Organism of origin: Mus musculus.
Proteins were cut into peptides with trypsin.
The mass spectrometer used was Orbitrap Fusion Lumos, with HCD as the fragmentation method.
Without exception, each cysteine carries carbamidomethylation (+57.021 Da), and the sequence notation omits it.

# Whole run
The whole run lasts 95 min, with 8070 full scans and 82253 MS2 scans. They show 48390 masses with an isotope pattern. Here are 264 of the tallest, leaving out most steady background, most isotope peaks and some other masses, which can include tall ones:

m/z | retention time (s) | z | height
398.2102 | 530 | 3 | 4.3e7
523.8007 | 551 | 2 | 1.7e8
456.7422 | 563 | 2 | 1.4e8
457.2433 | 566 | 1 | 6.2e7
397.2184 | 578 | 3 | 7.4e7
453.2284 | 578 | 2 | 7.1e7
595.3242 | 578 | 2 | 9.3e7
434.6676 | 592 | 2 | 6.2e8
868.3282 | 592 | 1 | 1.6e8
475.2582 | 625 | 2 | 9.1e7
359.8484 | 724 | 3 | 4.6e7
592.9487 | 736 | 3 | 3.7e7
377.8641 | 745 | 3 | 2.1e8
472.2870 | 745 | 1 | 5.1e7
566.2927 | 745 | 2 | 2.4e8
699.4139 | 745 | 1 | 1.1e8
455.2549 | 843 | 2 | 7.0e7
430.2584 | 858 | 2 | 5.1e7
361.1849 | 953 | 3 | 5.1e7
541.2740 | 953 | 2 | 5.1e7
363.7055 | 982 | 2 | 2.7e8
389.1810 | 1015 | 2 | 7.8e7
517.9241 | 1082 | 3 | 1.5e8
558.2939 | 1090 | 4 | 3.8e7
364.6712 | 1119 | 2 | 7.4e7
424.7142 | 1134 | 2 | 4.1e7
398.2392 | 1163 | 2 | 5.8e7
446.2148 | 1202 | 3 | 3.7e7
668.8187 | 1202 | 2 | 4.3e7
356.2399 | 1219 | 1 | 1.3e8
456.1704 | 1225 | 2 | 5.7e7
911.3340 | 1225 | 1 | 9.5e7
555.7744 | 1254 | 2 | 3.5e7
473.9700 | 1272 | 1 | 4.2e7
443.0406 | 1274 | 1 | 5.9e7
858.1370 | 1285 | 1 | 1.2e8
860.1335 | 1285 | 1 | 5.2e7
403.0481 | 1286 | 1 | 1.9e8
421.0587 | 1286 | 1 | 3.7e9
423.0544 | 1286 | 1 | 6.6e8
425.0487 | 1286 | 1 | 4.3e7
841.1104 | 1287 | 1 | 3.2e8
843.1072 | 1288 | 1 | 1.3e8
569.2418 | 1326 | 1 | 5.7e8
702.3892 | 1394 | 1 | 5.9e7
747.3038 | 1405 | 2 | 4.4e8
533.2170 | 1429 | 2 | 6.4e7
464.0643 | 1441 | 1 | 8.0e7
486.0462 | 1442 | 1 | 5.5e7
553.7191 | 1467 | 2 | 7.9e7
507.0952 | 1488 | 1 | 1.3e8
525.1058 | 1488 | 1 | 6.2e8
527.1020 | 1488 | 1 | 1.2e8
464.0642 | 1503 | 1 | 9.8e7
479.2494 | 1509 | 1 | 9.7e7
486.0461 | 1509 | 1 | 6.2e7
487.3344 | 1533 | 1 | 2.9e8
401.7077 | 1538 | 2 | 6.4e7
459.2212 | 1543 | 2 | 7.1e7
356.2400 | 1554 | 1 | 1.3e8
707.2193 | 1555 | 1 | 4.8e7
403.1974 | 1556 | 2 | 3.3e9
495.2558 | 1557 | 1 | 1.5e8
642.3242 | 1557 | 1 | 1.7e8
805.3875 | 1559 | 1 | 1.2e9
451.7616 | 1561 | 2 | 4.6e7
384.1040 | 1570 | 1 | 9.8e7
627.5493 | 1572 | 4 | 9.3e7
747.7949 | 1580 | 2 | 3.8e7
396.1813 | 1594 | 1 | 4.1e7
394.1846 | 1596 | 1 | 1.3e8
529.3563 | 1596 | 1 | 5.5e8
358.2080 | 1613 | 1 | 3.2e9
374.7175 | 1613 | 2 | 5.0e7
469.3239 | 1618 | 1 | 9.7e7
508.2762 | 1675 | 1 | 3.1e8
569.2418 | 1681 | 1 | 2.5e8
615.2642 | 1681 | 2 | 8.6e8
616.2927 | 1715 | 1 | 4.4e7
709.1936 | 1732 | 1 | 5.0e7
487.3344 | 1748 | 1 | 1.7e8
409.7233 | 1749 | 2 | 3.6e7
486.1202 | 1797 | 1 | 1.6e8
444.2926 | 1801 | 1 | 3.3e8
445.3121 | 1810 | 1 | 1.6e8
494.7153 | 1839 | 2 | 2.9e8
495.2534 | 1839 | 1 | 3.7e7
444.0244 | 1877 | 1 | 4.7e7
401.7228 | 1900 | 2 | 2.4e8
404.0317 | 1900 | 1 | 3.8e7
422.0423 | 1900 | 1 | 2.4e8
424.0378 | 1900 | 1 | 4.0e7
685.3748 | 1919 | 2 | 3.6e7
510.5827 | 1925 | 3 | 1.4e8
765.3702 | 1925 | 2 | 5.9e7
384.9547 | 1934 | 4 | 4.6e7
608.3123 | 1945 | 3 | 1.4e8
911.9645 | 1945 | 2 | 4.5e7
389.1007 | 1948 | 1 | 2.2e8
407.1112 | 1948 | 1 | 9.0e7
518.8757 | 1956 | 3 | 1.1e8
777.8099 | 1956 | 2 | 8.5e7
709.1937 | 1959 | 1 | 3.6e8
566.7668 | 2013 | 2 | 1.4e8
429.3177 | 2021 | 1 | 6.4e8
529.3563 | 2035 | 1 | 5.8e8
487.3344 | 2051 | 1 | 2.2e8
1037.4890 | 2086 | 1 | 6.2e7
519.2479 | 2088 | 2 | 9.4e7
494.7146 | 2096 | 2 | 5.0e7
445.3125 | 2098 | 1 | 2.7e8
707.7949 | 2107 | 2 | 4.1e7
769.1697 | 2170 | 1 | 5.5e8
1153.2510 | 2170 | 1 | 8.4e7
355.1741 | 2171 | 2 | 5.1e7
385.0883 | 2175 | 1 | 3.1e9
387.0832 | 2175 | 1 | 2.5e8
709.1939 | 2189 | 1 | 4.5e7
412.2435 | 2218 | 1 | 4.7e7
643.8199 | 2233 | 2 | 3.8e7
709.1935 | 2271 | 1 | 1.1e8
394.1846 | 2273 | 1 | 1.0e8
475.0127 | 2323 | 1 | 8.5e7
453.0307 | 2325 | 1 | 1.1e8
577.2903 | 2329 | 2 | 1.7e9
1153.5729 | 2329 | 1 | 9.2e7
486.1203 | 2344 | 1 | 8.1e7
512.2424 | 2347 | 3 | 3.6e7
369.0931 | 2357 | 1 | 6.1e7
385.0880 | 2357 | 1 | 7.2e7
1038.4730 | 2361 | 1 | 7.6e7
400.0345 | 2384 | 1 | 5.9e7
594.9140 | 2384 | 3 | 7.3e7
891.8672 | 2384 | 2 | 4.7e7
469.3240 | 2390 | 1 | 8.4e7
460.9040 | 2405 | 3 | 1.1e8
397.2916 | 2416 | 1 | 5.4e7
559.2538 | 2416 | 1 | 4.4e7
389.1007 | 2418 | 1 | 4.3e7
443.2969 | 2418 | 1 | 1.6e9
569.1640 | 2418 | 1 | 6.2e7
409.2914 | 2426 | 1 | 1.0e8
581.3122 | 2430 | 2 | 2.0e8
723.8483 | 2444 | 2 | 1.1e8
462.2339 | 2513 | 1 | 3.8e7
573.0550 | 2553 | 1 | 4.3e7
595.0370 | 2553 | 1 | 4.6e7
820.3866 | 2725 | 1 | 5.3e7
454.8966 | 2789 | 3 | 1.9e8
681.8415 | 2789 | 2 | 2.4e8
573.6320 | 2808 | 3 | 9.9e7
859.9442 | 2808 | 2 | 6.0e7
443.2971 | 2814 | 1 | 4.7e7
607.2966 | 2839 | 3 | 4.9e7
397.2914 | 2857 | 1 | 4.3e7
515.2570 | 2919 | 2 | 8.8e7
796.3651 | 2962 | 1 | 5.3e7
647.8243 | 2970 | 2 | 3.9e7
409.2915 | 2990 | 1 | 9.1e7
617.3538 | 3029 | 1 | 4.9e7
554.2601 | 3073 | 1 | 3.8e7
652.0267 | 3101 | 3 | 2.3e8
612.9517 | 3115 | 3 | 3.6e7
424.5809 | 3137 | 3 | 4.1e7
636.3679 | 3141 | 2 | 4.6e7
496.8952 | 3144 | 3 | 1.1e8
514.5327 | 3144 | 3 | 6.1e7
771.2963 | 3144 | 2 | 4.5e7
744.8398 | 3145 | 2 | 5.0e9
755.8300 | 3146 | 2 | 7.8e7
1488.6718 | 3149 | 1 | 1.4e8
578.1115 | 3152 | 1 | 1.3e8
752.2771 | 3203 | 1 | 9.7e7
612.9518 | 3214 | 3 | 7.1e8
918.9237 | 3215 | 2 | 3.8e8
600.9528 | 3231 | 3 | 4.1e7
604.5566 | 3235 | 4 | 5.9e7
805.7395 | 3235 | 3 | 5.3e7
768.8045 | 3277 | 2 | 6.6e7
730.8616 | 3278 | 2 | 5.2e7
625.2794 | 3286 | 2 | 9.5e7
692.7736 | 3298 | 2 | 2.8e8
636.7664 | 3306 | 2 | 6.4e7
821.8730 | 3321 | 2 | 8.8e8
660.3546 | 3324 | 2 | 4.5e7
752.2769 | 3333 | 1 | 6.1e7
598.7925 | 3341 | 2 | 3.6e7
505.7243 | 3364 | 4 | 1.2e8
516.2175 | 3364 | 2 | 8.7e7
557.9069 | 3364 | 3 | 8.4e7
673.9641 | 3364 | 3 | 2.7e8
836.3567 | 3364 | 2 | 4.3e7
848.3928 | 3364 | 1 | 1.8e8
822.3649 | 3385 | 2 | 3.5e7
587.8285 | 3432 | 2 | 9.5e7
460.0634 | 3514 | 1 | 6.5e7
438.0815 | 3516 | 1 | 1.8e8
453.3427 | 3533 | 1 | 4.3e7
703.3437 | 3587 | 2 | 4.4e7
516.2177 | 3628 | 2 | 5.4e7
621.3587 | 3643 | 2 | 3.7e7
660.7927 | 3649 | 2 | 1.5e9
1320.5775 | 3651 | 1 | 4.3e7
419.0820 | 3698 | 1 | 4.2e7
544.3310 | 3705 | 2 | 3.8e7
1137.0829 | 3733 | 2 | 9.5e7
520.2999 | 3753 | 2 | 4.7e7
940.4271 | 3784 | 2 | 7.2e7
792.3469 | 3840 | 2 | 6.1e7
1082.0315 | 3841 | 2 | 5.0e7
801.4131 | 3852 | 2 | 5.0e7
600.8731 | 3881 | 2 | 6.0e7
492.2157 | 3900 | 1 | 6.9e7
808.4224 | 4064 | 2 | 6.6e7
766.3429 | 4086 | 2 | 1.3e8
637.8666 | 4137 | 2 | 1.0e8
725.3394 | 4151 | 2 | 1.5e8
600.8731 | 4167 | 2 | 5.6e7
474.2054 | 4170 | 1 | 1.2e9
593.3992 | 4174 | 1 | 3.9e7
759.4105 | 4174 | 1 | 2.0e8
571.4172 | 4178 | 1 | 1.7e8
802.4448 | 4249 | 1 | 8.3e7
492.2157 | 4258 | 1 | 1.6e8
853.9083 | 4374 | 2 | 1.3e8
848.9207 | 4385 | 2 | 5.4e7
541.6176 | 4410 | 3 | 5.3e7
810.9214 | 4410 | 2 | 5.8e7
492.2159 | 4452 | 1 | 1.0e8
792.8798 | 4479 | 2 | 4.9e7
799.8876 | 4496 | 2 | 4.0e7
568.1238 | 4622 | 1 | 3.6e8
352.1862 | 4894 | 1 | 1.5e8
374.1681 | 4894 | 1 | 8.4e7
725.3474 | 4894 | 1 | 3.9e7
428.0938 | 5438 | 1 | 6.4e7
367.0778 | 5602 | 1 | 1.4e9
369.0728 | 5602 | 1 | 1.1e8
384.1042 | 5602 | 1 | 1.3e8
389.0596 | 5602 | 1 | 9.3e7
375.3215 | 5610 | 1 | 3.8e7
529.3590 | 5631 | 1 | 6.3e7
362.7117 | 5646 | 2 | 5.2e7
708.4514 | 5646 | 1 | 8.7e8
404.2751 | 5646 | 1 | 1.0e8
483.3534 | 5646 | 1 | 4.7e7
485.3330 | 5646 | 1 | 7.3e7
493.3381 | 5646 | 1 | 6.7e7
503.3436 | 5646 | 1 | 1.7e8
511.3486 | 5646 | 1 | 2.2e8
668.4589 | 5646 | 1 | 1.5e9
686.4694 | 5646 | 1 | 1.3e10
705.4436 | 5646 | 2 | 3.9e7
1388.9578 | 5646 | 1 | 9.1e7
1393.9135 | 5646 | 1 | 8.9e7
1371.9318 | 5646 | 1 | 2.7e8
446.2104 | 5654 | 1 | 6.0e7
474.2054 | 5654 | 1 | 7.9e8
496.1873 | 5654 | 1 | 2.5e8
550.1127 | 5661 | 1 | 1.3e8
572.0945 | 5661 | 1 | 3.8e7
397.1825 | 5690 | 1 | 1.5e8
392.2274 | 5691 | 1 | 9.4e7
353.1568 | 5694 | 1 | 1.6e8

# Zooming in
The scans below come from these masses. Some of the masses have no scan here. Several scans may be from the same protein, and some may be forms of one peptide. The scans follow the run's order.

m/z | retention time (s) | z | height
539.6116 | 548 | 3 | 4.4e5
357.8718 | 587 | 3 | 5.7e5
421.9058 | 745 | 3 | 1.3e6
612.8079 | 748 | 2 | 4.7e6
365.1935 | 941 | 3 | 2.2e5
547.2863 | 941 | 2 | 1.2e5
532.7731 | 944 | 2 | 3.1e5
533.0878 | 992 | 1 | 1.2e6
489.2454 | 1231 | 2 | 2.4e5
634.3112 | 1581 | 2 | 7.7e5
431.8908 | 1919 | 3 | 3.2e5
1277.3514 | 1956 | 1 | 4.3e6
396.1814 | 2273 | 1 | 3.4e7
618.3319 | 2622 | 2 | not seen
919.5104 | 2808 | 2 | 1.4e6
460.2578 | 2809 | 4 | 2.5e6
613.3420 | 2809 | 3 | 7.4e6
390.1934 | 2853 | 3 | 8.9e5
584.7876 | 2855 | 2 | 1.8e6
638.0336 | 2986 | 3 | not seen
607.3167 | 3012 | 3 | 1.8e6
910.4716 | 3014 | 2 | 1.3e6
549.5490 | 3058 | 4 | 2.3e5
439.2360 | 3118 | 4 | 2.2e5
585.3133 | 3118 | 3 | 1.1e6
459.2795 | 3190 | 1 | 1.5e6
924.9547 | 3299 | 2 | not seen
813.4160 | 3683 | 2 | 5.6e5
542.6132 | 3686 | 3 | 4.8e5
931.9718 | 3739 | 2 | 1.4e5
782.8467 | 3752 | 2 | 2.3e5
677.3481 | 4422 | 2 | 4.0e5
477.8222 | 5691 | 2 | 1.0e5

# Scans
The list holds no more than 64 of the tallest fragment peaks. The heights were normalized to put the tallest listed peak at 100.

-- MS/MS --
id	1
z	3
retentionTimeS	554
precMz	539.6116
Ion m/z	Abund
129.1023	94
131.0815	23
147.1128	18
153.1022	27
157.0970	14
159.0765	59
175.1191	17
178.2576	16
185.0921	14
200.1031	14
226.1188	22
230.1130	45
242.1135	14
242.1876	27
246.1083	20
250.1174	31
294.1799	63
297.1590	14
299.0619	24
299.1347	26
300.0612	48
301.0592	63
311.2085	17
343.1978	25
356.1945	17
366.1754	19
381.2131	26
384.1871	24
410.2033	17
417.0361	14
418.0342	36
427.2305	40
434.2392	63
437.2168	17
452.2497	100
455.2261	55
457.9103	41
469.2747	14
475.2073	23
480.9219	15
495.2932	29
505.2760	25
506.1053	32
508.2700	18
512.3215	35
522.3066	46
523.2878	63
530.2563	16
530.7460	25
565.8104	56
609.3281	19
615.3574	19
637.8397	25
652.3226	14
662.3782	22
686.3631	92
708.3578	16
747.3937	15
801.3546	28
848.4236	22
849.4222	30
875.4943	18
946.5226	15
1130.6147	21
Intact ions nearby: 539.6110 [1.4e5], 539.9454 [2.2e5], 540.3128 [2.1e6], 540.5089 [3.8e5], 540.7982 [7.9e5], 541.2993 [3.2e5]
Top candidate: TGSPGSPSAGGVQSTAKK, high
Explained peaks:
- y_1+ +K, 147.1128
- y_6+, 662.3782
- y_9+ +GGV, 875.4943
- y_10+ +A, 946.5226
- y_12+ +PS, 1130.6147
- y_12++, 565.8104
- y_13++ +S, 609.3281
- y_14++ +G, 637.8397
- y_15++ +P, 686.3631
- y_15+++, 457.9103
- b_2+ +TG, 159.0765
- b_3+ +S, 246.1083
- y_1-H2O+, 129.1023
- a_2+, 131.0815

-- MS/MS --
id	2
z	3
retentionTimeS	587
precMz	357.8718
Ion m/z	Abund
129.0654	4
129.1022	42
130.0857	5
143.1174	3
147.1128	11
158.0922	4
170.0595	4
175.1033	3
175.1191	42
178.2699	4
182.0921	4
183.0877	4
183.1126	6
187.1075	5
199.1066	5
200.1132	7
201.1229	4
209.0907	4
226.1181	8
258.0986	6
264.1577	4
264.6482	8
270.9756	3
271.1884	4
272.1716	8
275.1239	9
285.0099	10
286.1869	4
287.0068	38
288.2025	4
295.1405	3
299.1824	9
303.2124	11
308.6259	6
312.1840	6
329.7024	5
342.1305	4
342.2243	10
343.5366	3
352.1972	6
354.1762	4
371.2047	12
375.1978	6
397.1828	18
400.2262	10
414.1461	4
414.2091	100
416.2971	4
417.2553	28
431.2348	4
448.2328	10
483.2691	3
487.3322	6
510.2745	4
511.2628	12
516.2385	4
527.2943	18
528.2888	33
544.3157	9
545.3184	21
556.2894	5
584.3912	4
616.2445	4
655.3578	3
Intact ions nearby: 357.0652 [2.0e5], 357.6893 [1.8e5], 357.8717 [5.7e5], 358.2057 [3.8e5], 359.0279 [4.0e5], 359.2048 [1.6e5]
Top candidate: [Carbamyl]-RVDIQNKR, fairly high
Explained peaks:
- y_1+ +R, 175.1191
- y_2+ +K, 303.2124
- y_3+ +N, 417.2553
- y_4+ +Q, 545.3184
- y_5++ +I, 329.7024
- b_1+ +[Carbamyl]-R, 200.1132
- b_2+ +V, 299.1824
- b_3+ +D, 414.2091
- b_4+ +I, 527.2943
- b_5+ +Q, 655.3578
- y_1-NH3+, 158.0922
- y_2-NH3+, 286.1869
- y_3-NH3+, 400.2262
- y_4-NH3+, 528.2888
- y_4-NH3++, 264.6482
- b_3-NH3+, 397.1828
- b_4-NH3+, 510.2745
- a_2+, 271.1884
- precursor-NH3+++, 352.1972
- internal QNK, 371.2047

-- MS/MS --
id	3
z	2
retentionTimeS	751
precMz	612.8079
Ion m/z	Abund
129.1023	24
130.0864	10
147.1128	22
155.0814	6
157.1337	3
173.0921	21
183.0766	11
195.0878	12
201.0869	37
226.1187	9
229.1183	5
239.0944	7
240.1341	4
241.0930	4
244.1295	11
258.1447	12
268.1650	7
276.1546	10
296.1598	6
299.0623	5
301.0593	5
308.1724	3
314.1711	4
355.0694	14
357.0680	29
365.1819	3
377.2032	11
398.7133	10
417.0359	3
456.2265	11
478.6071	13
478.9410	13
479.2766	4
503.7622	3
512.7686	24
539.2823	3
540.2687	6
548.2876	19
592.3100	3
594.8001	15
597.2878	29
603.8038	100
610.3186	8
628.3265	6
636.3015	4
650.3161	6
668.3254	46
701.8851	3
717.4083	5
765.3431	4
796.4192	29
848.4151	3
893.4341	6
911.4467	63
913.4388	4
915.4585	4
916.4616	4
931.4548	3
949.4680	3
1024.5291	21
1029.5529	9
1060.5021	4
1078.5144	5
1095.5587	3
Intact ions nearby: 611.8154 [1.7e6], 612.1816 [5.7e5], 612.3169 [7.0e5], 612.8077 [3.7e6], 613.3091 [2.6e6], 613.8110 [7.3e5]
Top candidate: EAIDKAGYTEK, high
Explained peaks:
- y_1+ +K, 147.1128
- y_2+ +E, 276.1546
- y_3+ +T, 377.2032
- y_4+ +Y, 540.2687
- y_5+ +G, 597.2878
- y_6+ +A, 668.3254
- y_7+ +K, 796.4192
- y_7++, 398.7133
- y_8+ +D, 911.4467
- y_8++, 456.2265
- y_9+ +I, 1024.5291
- y_9++, 512.7686
- y_10+ +A, 1095.5587
- y_10++, 548.2876
- b_2+ +EA, 201.0869
- b_3+ +I, 314.1711
- b_6+ +DKA, 628.3265
- b_8+ +GY, 848.4151
- b_9+ +T, 949.4680
- b_10+ +E, 1078.5144
- y_1-H2O+, 129.1023
- y_1-NH3+, 130.0864
- y_2-H2O+, 258.1447
- y_6-H2O+, 650.3161
- y_8-H2O+, 893.4341
- y_9-H2O++, 503.7622
- b_2-H2O+, 183.0766
- b_3-H2O+, 296.1598
- b_5-H2O+, 539.2823
- b_6-H2O+, 610.3186
- b_9-H2O+, 931.4548
- b_10-H2O+, 1060.5021
- a_2+, 173.0921
- precursor-H2O++, 603.8038
- internal ID, 229.1183
- internal DK, 244.1295

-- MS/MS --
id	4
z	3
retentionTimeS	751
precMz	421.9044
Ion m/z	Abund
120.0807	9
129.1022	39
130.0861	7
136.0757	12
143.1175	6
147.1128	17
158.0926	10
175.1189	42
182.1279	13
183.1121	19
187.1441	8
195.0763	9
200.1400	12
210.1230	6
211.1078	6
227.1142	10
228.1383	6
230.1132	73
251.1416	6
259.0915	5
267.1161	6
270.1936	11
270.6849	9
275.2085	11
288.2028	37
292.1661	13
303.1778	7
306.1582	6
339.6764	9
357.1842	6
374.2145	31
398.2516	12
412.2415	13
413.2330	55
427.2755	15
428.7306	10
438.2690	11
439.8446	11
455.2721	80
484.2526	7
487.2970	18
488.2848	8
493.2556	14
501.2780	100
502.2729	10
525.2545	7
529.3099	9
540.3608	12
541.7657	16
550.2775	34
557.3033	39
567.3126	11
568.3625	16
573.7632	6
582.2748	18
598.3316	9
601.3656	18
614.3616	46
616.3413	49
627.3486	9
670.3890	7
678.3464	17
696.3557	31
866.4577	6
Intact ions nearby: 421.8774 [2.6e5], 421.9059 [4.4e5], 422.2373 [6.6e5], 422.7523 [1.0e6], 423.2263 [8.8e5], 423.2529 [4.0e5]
Top candidate: RIQGIEEYKK, high
Explained peaks:
- y_1+ +K, 147.1128
- y_2+ +K, 275.2085
- y_3+ +Y, 438.2690
- y_4+ +E, 567.3126
- y_5+ +E, 696.3557
- y_7+ +GI, 866.4577
- b_2+ +RI, 270.1936
- b_3+ +Q, 398.2516
- b_4+ +G, 455.2721
- b_4++, 228.1383
- b_5+ +I, 568.3625
- y_1-H2O+, 129.1022
- y_1-NH3+, 130.0861
- y_4-NH3+, 550.2775
- y_5-H2O+, 678.3464
- y_5-H2O++, 339.6764
- a_4+, 427.2755
- a_5+, 540.3608
- Y immonium, 136.0757

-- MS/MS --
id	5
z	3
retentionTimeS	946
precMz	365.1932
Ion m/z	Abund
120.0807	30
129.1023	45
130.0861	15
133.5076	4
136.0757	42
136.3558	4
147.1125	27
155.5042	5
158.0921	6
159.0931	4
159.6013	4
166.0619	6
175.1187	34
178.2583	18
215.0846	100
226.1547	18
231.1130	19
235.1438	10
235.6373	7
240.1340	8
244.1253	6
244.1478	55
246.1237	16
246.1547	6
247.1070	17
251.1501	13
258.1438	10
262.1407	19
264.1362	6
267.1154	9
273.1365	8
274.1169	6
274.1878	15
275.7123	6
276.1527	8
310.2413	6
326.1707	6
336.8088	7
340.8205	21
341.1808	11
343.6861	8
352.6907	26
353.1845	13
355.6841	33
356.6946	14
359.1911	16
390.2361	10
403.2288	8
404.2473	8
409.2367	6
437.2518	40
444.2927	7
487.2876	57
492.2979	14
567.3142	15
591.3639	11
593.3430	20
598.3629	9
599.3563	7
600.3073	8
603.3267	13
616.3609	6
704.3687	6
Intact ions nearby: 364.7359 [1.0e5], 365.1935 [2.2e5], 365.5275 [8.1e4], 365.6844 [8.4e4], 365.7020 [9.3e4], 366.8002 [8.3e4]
Top candidate: EFLHYKEK, high
Explained peaks:
- y_1+ +K, 147.1125
- y_2+ +E, 276.1527
- y_3+ +K, 404.2473
- y_4+ +Y, 567.3142
- y_5+ +H, 704.3687
- y_5++, 352.6907
- y_6++ +L, 409.2367
- b_4++, 264.1362
- y_1-H2O+, 129.1023
- y_1-NH3+, 130.0861
- y_2-H2O+, 258.1438
- y_5-H2O++, 343.6861
- precursor-H2O+++, 359.1911
- F immonium, 120.0807
- Y immonium, 136.0757

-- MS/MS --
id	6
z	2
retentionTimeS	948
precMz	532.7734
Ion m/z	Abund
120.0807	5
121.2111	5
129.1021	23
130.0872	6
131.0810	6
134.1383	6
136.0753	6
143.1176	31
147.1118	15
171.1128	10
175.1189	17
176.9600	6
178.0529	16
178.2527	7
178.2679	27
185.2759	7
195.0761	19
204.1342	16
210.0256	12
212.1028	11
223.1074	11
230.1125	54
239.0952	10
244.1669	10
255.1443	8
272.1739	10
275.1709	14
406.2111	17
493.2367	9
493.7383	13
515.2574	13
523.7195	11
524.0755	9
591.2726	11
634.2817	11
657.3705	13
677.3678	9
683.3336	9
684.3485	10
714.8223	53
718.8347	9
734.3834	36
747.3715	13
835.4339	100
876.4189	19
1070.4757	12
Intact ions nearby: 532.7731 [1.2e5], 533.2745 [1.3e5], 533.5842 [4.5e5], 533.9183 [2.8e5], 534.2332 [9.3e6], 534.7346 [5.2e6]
Top candidate: TQTGGTIMAGK, high
Explained peaks:
- y_1+ +K, 147.1118
- y_2+ +G, 204.1342
- y_3+ +A, 275.1709
- y_4+ +M, 406.2111
- y_7+ +GTI, 677.3678
- y_8+ +G, 734.3834
- y_9+ +T, 835.4339
- b_2+ +TQ, 230.1125
- y_1-H2O+, 129.1021
- y_1-NH3+, 130.0872
- b_2-H2O+, 212.1028

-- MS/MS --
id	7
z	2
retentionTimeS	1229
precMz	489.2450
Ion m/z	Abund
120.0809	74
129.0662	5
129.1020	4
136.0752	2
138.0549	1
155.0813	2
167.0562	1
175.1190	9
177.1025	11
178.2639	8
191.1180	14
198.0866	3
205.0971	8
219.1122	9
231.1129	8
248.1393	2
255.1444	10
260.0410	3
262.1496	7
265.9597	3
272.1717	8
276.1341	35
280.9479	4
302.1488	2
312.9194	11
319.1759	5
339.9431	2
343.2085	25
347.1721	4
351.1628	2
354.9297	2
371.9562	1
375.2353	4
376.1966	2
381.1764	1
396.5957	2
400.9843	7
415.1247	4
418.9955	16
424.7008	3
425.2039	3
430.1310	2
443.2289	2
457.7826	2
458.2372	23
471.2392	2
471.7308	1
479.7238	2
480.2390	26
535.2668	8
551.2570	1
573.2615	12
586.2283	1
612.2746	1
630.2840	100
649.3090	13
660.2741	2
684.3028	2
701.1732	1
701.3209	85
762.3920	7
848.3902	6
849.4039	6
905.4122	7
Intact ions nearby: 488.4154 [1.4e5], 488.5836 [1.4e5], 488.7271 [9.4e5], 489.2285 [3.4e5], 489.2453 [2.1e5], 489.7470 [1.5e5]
Top candidate: QSLNCLSR, fairly high
Explained peaks:
- y_1+ +R, 175.1190
- y_2+ +S, 262.1496
- y_3+ +L, 375.2353
- y_4+ +C, 535.2668
- y_5+ +N, 649.3090
- y_6+ +L, 762.3920
- b_4+, 443.2289
- b_2-H2O+, 198.0866
- b_5-NH3+, 586.2283
- precursor-H2O++, 480.2390

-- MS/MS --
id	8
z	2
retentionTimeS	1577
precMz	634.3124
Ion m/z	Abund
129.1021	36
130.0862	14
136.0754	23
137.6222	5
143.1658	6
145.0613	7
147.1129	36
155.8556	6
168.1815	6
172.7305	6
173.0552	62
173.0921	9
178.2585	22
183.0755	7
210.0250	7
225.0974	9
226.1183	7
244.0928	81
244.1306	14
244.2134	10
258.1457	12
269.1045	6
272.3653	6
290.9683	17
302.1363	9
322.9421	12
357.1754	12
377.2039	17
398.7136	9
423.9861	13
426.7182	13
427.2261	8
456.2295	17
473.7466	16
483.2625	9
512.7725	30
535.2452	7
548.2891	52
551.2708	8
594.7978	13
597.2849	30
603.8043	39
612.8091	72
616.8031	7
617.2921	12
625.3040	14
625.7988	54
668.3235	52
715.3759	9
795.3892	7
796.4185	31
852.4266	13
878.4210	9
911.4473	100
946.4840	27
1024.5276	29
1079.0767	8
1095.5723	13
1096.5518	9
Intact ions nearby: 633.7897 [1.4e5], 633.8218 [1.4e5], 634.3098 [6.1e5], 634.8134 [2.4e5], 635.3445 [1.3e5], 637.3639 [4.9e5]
Relative to scan 3, the neutral mass is about 43.01 Da heavier. The peaks in common include that scan's y_7+, y_7++, y_8+, y_8++, y_9+, y_9++, y_10+ and y_10++. Moved by the same mass: scan 3's b_2+ to 244.0928, b_3+ to 357.1754.
Top candidate: [Carbamyl]-EAIDKAGYTEK, fairly high
Explained peaks:
- y_1+ +K, 147.1129
- y_3+ +TE, 377.2039
- y_5+ +GY, 597.2849
- y_6+ +A, 668.3235
- y_7+ +K, 796.4185
- y_7++, 398.7136
- y_8+ +D, 911.4473
- y_8++, 456.2295
- y_9+ +I, 1024.5276
- y_9++, 512.7725
- y_10+ +A, 1095.5723
- y_10++, 548.2891
- b_1+ +[Carbamyl]-E, 173.0552
- b_2+ +A, 244.0928
- b_3+ +I, 357.1754
- y_1-H2O+, 129.1021
- y_1-NH3+, 130.0862
- y_2-H2O+, 258.1457
- a_1+, 145.0613
- precursor-H2O++, 625.3040
- precursor-NH3++, 625.7988
- internal DK, 244.1306
- Y immonium, 136.0754

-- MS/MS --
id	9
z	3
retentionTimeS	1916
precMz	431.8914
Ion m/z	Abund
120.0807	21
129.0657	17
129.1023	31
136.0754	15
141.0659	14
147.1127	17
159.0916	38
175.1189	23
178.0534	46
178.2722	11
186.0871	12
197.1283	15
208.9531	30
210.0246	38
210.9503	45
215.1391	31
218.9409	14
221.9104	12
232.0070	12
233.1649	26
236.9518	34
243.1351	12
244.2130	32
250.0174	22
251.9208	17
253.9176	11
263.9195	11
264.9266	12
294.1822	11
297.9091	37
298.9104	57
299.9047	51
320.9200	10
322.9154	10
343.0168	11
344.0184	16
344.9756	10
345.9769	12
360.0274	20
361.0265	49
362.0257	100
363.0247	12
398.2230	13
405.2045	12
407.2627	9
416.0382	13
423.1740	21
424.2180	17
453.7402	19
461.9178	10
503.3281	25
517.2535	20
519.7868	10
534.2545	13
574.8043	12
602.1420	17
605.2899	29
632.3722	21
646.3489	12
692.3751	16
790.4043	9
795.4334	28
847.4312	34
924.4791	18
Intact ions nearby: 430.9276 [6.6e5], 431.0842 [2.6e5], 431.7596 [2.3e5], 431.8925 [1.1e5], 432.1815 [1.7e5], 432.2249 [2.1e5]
Top candidate: IFWGGKAETER, high
Explained peaks:
- y_1+ +R, 175.1189
- y_3+ +TE, 405.2045
- y_4+ +E, 534.2545
- y_5+ +A, 605.2899
- y_7+ +GK, 790.4043
- y_8+ +G, 847.4312
- y_8++, 424.2180
- y_9++ +W, 517.2535
- a_2+, 233.1649
- F immonium, 120.0807
- W immonium, 159.0916

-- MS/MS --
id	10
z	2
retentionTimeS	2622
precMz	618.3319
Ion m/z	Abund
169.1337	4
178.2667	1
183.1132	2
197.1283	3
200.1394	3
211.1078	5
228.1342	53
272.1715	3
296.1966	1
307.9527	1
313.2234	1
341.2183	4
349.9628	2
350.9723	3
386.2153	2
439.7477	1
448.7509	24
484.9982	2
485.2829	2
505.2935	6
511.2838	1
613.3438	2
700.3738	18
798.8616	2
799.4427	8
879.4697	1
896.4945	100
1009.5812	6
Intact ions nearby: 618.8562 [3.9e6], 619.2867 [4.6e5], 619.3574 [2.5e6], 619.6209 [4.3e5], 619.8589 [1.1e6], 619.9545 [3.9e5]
Top candidate: unidentified
Seems to contain ions of: LNIPVSQVNPR, charge 2, m/z 618.86; its peaks: b_2+ 228.1342, y_2+ 272.1715, b_3+ 341.2183, y_3+ 386.2153, y_4+ 485.2829, y_5+ 613.3438, y_6+ 700.3738, y_7+ 799.4427, y_8+ 896.4945, y_9+ 1009.5812

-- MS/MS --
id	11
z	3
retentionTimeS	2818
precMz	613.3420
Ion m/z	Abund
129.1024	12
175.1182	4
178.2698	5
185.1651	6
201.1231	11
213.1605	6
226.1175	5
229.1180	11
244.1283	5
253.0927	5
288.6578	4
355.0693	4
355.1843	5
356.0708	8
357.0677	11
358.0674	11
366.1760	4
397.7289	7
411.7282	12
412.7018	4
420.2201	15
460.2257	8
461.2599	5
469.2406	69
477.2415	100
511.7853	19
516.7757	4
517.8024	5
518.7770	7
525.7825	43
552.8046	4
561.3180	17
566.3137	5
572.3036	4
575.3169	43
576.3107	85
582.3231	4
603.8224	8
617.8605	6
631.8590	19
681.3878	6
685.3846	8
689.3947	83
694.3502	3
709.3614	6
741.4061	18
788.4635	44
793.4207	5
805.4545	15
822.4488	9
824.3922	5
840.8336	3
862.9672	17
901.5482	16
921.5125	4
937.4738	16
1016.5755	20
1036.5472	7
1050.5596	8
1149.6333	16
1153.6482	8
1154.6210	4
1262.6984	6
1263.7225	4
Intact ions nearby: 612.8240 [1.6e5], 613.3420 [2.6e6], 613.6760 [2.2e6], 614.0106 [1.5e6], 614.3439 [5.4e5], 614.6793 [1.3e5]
Top candidate: LDKSQIHDIVLVGGSTR, high
Explained peaks:
- y_1+ +R, 175.1182
- y_4+ +GST, 420.2201
- y_5+ +G, 477.2415
- y_6+ +V, 576.3107
- y_6++, 288.6578
- y_7+ +L, 689.3947
- y_8+ +V, 788.4635
- y_9+ +I, 901.5482
- y_10+ +D, 1016.5755
- y_14++, 741.4061
- y_15++ +K, 805.4545
- y_16++ +D, 862.9672
- b_2+ +LD, 229.1180
- b_5+ +KSQ, 572.3036
- b_6+ +I, 685.3846
- b_7+ +H, 822.4488
- b_7++, 411.7282
- b_8+ +D, 937.4738
- b_8++, 469.2406
- b_9+ +I, 1050.5596
- b_9++, 525.7825
- b_10+ +V, 1149.6333
- b_10++, 575.3169
- b_11++ +L, 631.8590
- b_12++ +V, 681.3878
- b_9-H2O++, 516.7757
- b_10-H2O++, 566.3137
- a_2+, 201.1231
- internal IV-CO, 185.1651
- internal IV, 213.1605
- internal DK, 244.1283
- internal HD, 253.0927
- internal IHD, 366.1760

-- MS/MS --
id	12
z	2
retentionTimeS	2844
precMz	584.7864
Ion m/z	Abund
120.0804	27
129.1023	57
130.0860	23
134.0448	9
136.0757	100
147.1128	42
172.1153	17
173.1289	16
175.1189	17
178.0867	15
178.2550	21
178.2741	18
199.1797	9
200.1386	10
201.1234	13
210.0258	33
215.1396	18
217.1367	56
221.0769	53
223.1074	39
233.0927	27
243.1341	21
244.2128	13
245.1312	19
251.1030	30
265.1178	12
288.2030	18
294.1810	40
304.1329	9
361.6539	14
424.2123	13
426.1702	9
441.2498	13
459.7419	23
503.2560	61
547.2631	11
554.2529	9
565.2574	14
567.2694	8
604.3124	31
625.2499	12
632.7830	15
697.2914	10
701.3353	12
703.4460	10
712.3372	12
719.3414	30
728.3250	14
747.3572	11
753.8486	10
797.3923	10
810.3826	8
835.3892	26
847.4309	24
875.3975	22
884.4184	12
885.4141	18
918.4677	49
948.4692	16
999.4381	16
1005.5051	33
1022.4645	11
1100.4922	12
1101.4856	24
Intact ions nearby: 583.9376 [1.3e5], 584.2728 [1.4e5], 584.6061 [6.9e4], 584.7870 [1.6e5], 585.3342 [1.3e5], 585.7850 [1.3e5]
Top candidate: YSAKDYFFK, high
Explained peaks:
- y_1+ +K, 147.1128
- y_2+ +F, 294.1810
- y_3+ +F, 441.2498
- y_4+ +Y, 604.3124
- y_5+ +D, 719.3414
- y_6+ +K, 847.4309
- y_7+ +A, 918.4677
- y_7++, 459.7419
- y_8+ +S, 1005.5051
- y_8++, 503.2560
- b_2+ +YS, 251.1030
- b_5+ +AKD, 565.2574
- b_6+ +Y, 728.3250
- b_7+ +F, 875.3975
- b_8+ +F, 1022.4645
- y_1-H2O+, 129.1023
- y_1-NH3+, 130.0860
- y_5-H2O+, 701.3353
- b_2-H2O+, 233.0927
- b_3-H2O+, 304.1329
- a_2+, 223.1074
- internal AK, 200.1386
- F immonium, 120.0804
- Y immonium, 136.0757

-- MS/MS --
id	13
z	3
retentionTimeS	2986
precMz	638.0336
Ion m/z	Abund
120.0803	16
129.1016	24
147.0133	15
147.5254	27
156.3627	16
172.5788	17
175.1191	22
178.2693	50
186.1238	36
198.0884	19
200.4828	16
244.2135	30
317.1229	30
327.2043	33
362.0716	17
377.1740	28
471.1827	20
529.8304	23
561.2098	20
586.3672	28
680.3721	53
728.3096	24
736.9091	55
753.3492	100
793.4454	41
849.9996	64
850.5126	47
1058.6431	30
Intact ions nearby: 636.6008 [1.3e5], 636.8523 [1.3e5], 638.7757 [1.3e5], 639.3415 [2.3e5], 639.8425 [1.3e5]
Top candidate: NVLLLGEDGAGKTSLIRR, fairly high
Explained peaks:
- y_1+ +R, 175.1191
- y_10+, 1058.6431
- y_10++, 529.8304
- y_13++ +GED, 680.3721
- y_14++ +L, 736.9091
- y_15++ +L, 793.4454
- y_16++ +L, 849.9996
- b_3+ +NVL, 327.2043
- a_2+, 186.1238

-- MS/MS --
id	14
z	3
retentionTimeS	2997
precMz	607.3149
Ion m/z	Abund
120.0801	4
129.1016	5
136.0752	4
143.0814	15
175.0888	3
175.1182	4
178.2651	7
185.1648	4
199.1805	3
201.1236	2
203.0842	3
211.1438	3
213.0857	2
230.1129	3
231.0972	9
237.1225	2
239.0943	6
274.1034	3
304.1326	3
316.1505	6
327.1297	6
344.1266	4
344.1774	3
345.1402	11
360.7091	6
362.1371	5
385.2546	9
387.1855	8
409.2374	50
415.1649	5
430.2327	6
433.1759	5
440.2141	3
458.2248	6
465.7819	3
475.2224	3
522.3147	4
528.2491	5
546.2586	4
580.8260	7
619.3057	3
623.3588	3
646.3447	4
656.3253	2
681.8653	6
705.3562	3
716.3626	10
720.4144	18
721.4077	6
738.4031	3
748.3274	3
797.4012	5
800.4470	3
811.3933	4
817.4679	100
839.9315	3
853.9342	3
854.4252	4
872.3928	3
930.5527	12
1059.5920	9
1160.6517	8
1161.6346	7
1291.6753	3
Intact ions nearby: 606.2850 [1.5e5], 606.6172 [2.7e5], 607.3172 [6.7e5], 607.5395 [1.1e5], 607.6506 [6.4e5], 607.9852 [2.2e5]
Top candidate: AASDIAMTELPPTHPIR, high
Explained peaks:
- y_1+ +R, 175.1182
- y_3+ +PI, 385.2546
- y_4+ +H, 522.3147
- y_5+ +T, 623.3588
- y_6+ +P, 720.4144
- y_6++, 360.7091
- y_7+ +P, 817.4679
- y_7++, 409.2374
- y_8+ +L, 930.5527
- y_8++, 465.7819
- y_9+ +E, 1059.5920
- y_10+ +T, 1160.6517
- y_10++, 580.8260
- y_11+ +M, 1291.6753
- y_11++, 646.3447
- y_12++ +A, 681.8653
- y_13++ +I, 738.4031
- b_2+ +AA, 143.0814
- b_3+ +S, 230.1129
- b_4+ +D, 345.1402
- b_5+ +I, 458.2248
- y_7-NH3+, 800.4470
- b_4-H2O+, 327.1297
- b_5-H2O+, 440.2141
- b_9-H2O+, 872.3928
- a_5+, 430.2327
- internal AM-CO, 175.0888
- internal AM, 203.0842
- internal LP, 211.1438
- internal TE-H2O, 213.0857
- internal TE, 231.0972
- internal ASD, 274.1034
- internal AMT, 304.1326
- internal SDI, 316.1505
- internal MTE-H2O, 344.1266
- internal MTE, 362.1371
- internal ASDI, 387.1855
- internal AMTE, 433.1759
- internal MTEL, 475.2224

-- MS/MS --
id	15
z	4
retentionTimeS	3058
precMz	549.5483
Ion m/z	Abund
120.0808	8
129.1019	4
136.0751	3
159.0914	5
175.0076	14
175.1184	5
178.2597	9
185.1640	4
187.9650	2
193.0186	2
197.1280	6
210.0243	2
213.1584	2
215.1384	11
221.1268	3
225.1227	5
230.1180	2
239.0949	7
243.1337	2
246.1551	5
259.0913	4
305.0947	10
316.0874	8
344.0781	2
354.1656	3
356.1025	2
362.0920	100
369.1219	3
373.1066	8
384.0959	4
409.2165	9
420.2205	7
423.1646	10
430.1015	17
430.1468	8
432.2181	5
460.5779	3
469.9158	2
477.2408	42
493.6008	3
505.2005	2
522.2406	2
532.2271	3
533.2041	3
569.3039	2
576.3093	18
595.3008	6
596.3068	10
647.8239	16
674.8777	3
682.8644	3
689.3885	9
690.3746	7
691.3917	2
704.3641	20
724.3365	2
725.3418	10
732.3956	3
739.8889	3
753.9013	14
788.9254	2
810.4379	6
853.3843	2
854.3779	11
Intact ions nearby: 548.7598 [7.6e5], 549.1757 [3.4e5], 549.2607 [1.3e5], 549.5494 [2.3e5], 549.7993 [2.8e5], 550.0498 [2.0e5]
Top candidate: [Carbamyl]-DAKLDKSQIHDIVLVGGSTR, very low or DAK[Carbamyl]LDKSQIHDIVLVGGSTR, very low or DAKLDK[Carbamyl]SQIHDIVLVGGSTR, very low
Localization is not certain.
Explained peaks for the leading candidate:
- y_1+ +R, 175.1184
- y_4+ +GST, 420.2205
- y_5+ +G, 477.2408
- y_6+ +V, 576.3093
- y_7+ +L, 689.3885
- b_11++, 647.8239
- b_11+++, 432.2181
- b_12++ +I, 704.3641
- b_12+++, 469.9158
- b_13++ +V, 753.9013
- b_14++ +L, 810.4379
- y_5-H2O++, 230.1180
- y_14-H2O++, 732.3956

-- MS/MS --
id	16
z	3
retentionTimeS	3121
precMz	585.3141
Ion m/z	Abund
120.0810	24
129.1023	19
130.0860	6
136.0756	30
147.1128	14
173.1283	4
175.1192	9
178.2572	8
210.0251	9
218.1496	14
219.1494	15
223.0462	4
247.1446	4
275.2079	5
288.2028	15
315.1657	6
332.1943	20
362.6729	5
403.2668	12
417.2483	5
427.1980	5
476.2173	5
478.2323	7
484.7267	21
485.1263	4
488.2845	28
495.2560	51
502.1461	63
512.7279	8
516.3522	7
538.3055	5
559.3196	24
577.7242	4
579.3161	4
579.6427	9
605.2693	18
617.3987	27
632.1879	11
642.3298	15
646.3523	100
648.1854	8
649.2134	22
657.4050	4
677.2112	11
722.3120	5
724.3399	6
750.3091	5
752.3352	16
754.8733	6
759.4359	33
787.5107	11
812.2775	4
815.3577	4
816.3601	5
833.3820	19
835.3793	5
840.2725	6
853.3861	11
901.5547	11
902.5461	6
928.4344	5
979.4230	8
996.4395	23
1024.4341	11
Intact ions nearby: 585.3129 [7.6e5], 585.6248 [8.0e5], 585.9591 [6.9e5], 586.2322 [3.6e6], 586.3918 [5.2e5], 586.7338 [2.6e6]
Top candidate: DREGFFTNGLTLGAKK, high
Explained peaks:
- y_1+ +K, 147.1128
- y_2+ +K, 275.2079
- y_4+ +GA, 403.2668
- y_5+ +L, 516.3522
- y_6+ +T, 617.3987
- y_8+ +GL, 787.5107
- y_9+ +N, 901.5547
- b_5+, 605.2693
- b_6+ +F, 752.3352
- b_7+ +T, 853.3861
- b_7++, 427.1980
- b_9++ +NG, 512.7279
- y_1-H2O+, 129.1023
- y_1-NH3+, 130.0860
- b_7-H2O+, 835.3793
- a_6+, 724.3399
- precursor-NH3+++, 579.6427
- F immonium, 120.0810
Likely interfering peptide: VFDKDGNGYISAAELR, charge 3, m/z 585.63; its peaks: y_1+ 175.1192, b_2+ 247.1446, y_2+ 288.2028, y_3+ 417.2483, y_4+ 488.2845, y_5+ 559.3196, y_6+ 646.3523, y_7+ 759.4359, b_8+ 833.3820, b_9+ 996.4395

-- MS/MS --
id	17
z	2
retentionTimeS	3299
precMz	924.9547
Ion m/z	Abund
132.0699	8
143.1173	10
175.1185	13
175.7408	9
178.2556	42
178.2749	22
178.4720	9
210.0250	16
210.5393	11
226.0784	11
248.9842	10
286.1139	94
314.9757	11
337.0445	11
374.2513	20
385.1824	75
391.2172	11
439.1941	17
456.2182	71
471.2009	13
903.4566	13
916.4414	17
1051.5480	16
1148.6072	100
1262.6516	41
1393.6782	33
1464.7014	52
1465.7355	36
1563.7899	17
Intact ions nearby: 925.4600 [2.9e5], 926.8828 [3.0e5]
Top candidate: [Carbamyl]-NQVAMNPTNTVFDAKR, fairly high
Explained peaks:
- y_1+ +R, 175.1185
- y_3+ +AK, 374.2513
- y_9+, 1051.5480
- y_10+ +P, 1148.6072
- y_11+ +N, 1262.6516
- y_12+ +M, 1393.6782
- y_14+ +VA, 1563.7899
- b_2+ +[Carbamyl]-NQ, 286.1139
- b_3+ +V, 385.1824
- b_4+ +A, 456.2182
- b_4-NH3+, 439.1941
- precursor-NH3++, 916.4414

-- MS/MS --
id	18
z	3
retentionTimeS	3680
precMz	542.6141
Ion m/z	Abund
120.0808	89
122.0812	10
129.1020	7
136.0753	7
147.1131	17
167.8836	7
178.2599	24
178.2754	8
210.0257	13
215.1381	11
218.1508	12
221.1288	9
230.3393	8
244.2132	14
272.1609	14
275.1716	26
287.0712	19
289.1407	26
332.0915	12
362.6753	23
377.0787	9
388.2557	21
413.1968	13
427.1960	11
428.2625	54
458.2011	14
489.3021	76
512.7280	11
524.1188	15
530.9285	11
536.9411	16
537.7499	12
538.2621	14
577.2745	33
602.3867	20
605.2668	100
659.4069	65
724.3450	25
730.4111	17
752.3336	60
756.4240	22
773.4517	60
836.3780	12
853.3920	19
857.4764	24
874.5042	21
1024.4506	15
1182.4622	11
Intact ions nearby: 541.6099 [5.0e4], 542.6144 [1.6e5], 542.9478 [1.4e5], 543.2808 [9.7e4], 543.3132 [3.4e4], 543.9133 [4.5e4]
Compared with scan 16, this peptide measures about 128.10 Da lighter. Shared peaks include that scan's b_5+, b_6+, b_7+, b_7++, b_9++ and y_1+. Shifted by that mass: scan 16's y_4+ to 275.1716 (y_3+ here), y_5+ to 388.2557 (y_4+ here), y_6+ to 489.3021 (y_5+ here), y_8+ to 659.4069 (y_7+ here), y_9+ to 773.4517 (y_8+ here).
Top candidate: DREGFFTNGLTLGAK, high
Explained peaks:
- y_1+ +K, 147.1131
- y_2+ +A, 218.1508
- y_3+ +G, 275.1716
- y_4+ +L, 388.2557
- y_5+ +T, 489.3021
- y_6+ +L, 602.3867
- y_7+ +G, 659.4069
- y_8+ +N, 773.4517
- y_9+ +T, 874.5042
- b_4+, 458.2011
- b_5+ +F, 605.2668
- b_6+ +F, 752.3336
- b_7+ +T, 853.3920
- b_7++, 427.1960
- b_9+ +NG, 1024.4506
- b_9++, 512.7280
- y_1-H2O+, 129.1020
- y_8-NH3+, 756.4240
- y_9-NH3+, 857.4764
- a_5+, 577.2745
- a_6+, 724.3450
- precursor-NH3+++, 536.9411
- internal LT, 215.1381
- internal GLT, 272.1609
- F immonium, 120.0808

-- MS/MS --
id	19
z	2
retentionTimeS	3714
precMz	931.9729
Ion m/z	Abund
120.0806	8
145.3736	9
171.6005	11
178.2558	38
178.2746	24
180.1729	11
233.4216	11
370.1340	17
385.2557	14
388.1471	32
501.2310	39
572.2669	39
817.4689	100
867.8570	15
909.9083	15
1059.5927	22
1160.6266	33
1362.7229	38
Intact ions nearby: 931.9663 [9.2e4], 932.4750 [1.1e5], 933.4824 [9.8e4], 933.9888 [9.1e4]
Top candidate: [Carbamyl]-AASDIAMTELPPTHPIR, low
Explained peaks:
- y_3+ +PIR, 385.2557
- y_7+, 817.4689
- y_9+ +EL, 1059.5927
- y_12+ +AMT, 1362.7229
- b_4+, 388.1471
- b_5+ +I, 501.2310
- b_6+ +A, 572.2669
- b_4-H2O+, 370.1340

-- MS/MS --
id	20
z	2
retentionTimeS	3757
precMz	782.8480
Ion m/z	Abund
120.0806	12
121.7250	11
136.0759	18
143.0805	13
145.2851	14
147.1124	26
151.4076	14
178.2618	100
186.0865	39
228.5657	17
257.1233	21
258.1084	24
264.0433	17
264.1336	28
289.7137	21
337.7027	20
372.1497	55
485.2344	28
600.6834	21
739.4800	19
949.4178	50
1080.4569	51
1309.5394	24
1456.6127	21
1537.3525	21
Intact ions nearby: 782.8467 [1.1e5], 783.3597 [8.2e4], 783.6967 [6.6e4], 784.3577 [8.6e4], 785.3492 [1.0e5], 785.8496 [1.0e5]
Top candidate: [Carbamyl]-AAADLMAYCEAHAK, very low
Explained peaks:
- y_1+ +K, 147.1124
- y_8+, 949.4178
- y_9+ +M, 1080.4569
- b_2+ +[Carbamyl]-AA, 186.0865
- b_3+ +A, 257.1233
- b_4+ +D, 372.1497
- b_5+ +L, 485.2344
- internal AA, 143.0805
- internal AAD, 258.1084
- Y immonium, 136.0759

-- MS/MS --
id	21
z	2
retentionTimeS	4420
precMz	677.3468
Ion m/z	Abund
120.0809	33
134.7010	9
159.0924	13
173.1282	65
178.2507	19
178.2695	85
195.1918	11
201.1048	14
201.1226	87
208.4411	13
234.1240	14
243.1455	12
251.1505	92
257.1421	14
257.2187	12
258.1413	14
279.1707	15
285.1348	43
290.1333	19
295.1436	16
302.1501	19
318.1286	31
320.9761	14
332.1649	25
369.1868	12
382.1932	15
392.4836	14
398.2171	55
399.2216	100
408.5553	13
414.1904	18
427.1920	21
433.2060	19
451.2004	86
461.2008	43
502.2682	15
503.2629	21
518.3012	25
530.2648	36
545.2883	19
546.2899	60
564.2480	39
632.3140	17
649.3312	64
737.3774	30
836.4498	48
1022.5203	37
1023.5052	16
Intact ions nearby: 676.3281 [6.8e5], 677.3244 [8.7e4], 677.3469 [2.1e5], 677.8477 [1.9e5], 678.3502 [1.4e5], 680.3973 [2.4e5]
Top candidate: SLMWVNKESFL, high
Explained peaks:
- y_2+ +FL, 279.1707
- y_6+, 737.3774
- y_7+ +V, 836.4498
- y_8+ +W, 1022.5203
- b_2+ +SL, 201.1226
- b_3+ +M, 332.1649
- y_8-NH3++, 503.2629
- a_2+, 173.1282
- F immonium, 120.0809
- W immonium, 159.0924

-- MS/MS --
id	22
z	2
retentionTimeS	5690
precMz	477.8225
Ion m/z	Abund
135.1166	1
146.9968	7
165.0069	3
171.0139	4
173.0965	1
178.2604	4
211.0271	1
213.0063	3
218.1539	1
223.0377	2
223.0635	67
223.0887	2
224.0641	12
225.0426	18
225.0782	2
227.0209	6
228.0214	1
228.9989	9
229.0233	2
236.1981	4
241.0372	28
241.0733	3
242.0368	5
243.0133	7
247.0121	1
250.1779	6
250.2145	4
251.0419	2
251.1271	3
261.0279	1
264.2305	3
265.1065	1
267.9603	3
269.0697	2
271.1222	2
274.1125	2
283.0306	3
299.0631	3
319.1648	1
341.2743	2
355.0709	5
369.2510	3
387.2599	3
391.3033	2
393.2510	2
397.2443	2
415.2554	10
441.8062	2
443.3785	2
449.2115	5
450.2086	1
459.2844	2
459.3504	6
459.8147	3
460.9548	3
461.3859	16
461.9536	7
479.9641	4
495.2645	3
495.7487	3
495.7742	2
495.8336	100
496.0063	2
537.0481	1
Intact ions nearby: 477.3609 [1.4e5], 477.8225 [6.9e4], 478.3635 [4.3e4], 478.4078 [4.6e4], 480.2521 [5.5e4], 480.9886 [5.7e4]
Top candidate: unidentified

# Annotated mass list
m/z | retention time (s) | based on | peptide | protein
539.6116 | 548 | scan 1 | TGSPGSPSAGGVQSTAKK | Dync1li2
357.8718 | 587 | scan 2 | [Carbamyl]-RVDIQNKR | Pura
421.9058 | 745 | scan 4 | RIQGIEEYKK | Dync1li1
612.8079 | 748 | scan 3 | EAIDKAGYTEK | Eno2
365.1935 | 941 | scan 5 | EFLHYKEK | Lrpap1
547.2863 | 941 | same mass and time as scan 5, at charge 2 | EFLHYKEK | Lrpap1
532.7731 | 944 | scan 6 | TQTGGTIMAGK | Hdac11
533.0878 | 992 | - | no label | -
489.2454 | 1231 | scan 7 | QSLNCLSR | Lancl1
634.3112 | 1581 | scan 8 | [Carbamyl]-EAIDKAGYTEK | Eno2
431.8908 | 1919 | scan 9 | IFWGGKAETER | Kcnab2
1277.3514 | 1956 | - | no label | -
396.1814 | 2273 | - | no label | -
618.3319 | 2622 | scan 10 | no label | -
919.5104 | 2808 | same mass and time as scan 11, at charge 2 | LDKSQIHDIVLVGGSTR | Hspa8
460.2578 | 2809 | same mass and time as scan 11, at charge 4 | LDKSQIHDIVLVGGSTR | Hspa8
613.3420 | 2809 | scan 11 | LDKSQIHDIVLVGGSTR | Hspa8
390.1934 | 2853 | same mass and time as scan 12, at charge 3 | YSAKDYFFK | Napa (or a close relative)
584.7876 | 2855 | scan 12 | YSAKDYFFK | Napa (or a close relative)
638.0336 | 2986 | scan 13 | NVLLLGEDGAGKTSLIRR | Dync1li1
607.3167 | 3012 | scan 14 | AASDIAMTELPPTHPIR | Ywhae
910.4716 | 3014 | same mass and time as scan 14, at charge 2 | AASDIAMTELPPTHPIR | Ywhae
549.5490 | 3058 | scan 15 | [Carbamyl]-DAKLDKSQIHDIVLVGGSTR (only a guess) | Hspa8, if the peptide is right
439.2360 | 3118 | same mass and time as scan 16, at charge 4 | DREGFFTNGLTLGAKK | Pfn2
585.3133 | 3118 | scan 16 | DREGFFTNGLTLGAKK | Pfn2
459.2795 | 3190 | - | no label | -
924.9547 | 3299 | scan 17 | [Carbamyl]-NQVAMNPTNTVFDAKR | Hspa8
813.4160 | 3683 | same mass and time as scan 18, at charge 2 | DREGFFTNGLTLGAK | Pfn2
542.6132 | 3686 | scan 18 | DREGFFTNGLTLGAK | Pfn2
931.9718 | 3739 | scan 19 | [Carbamyl]-AASDIAMTELPPTHPIR (only a guess) | Ywhae, if the peptide is right
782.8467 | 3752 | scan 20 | [Carbamyl]-AAADLMAYCEAHAK (only a guess) | Gng2, if the peptide is right
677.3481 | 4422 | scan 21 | SLMWVNKESFL | Cnrip1
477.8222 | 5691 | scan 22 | no label | -

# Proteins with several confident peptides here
- Scans 4 and 13: 2 peptides of Cytoplasmic dynein 1 light intermediate chain 1 (Dync1li1, Q8R1Q8). These scans cover residues 69-95 of its 523 residues.
- Scans 11 and 17: 2 peptides of Heat shock cognate 71 kDa protein (Hspa8, P63017). These scans cover residues 57-72 and 326-342 of its 646 residues. Scan 15 may belong here too.
- Scans 16 and 18: 2 peptides of Profilin-2 (Pfn2, Q9JJV2). These scans cover residues 55-70 of its 140 residues.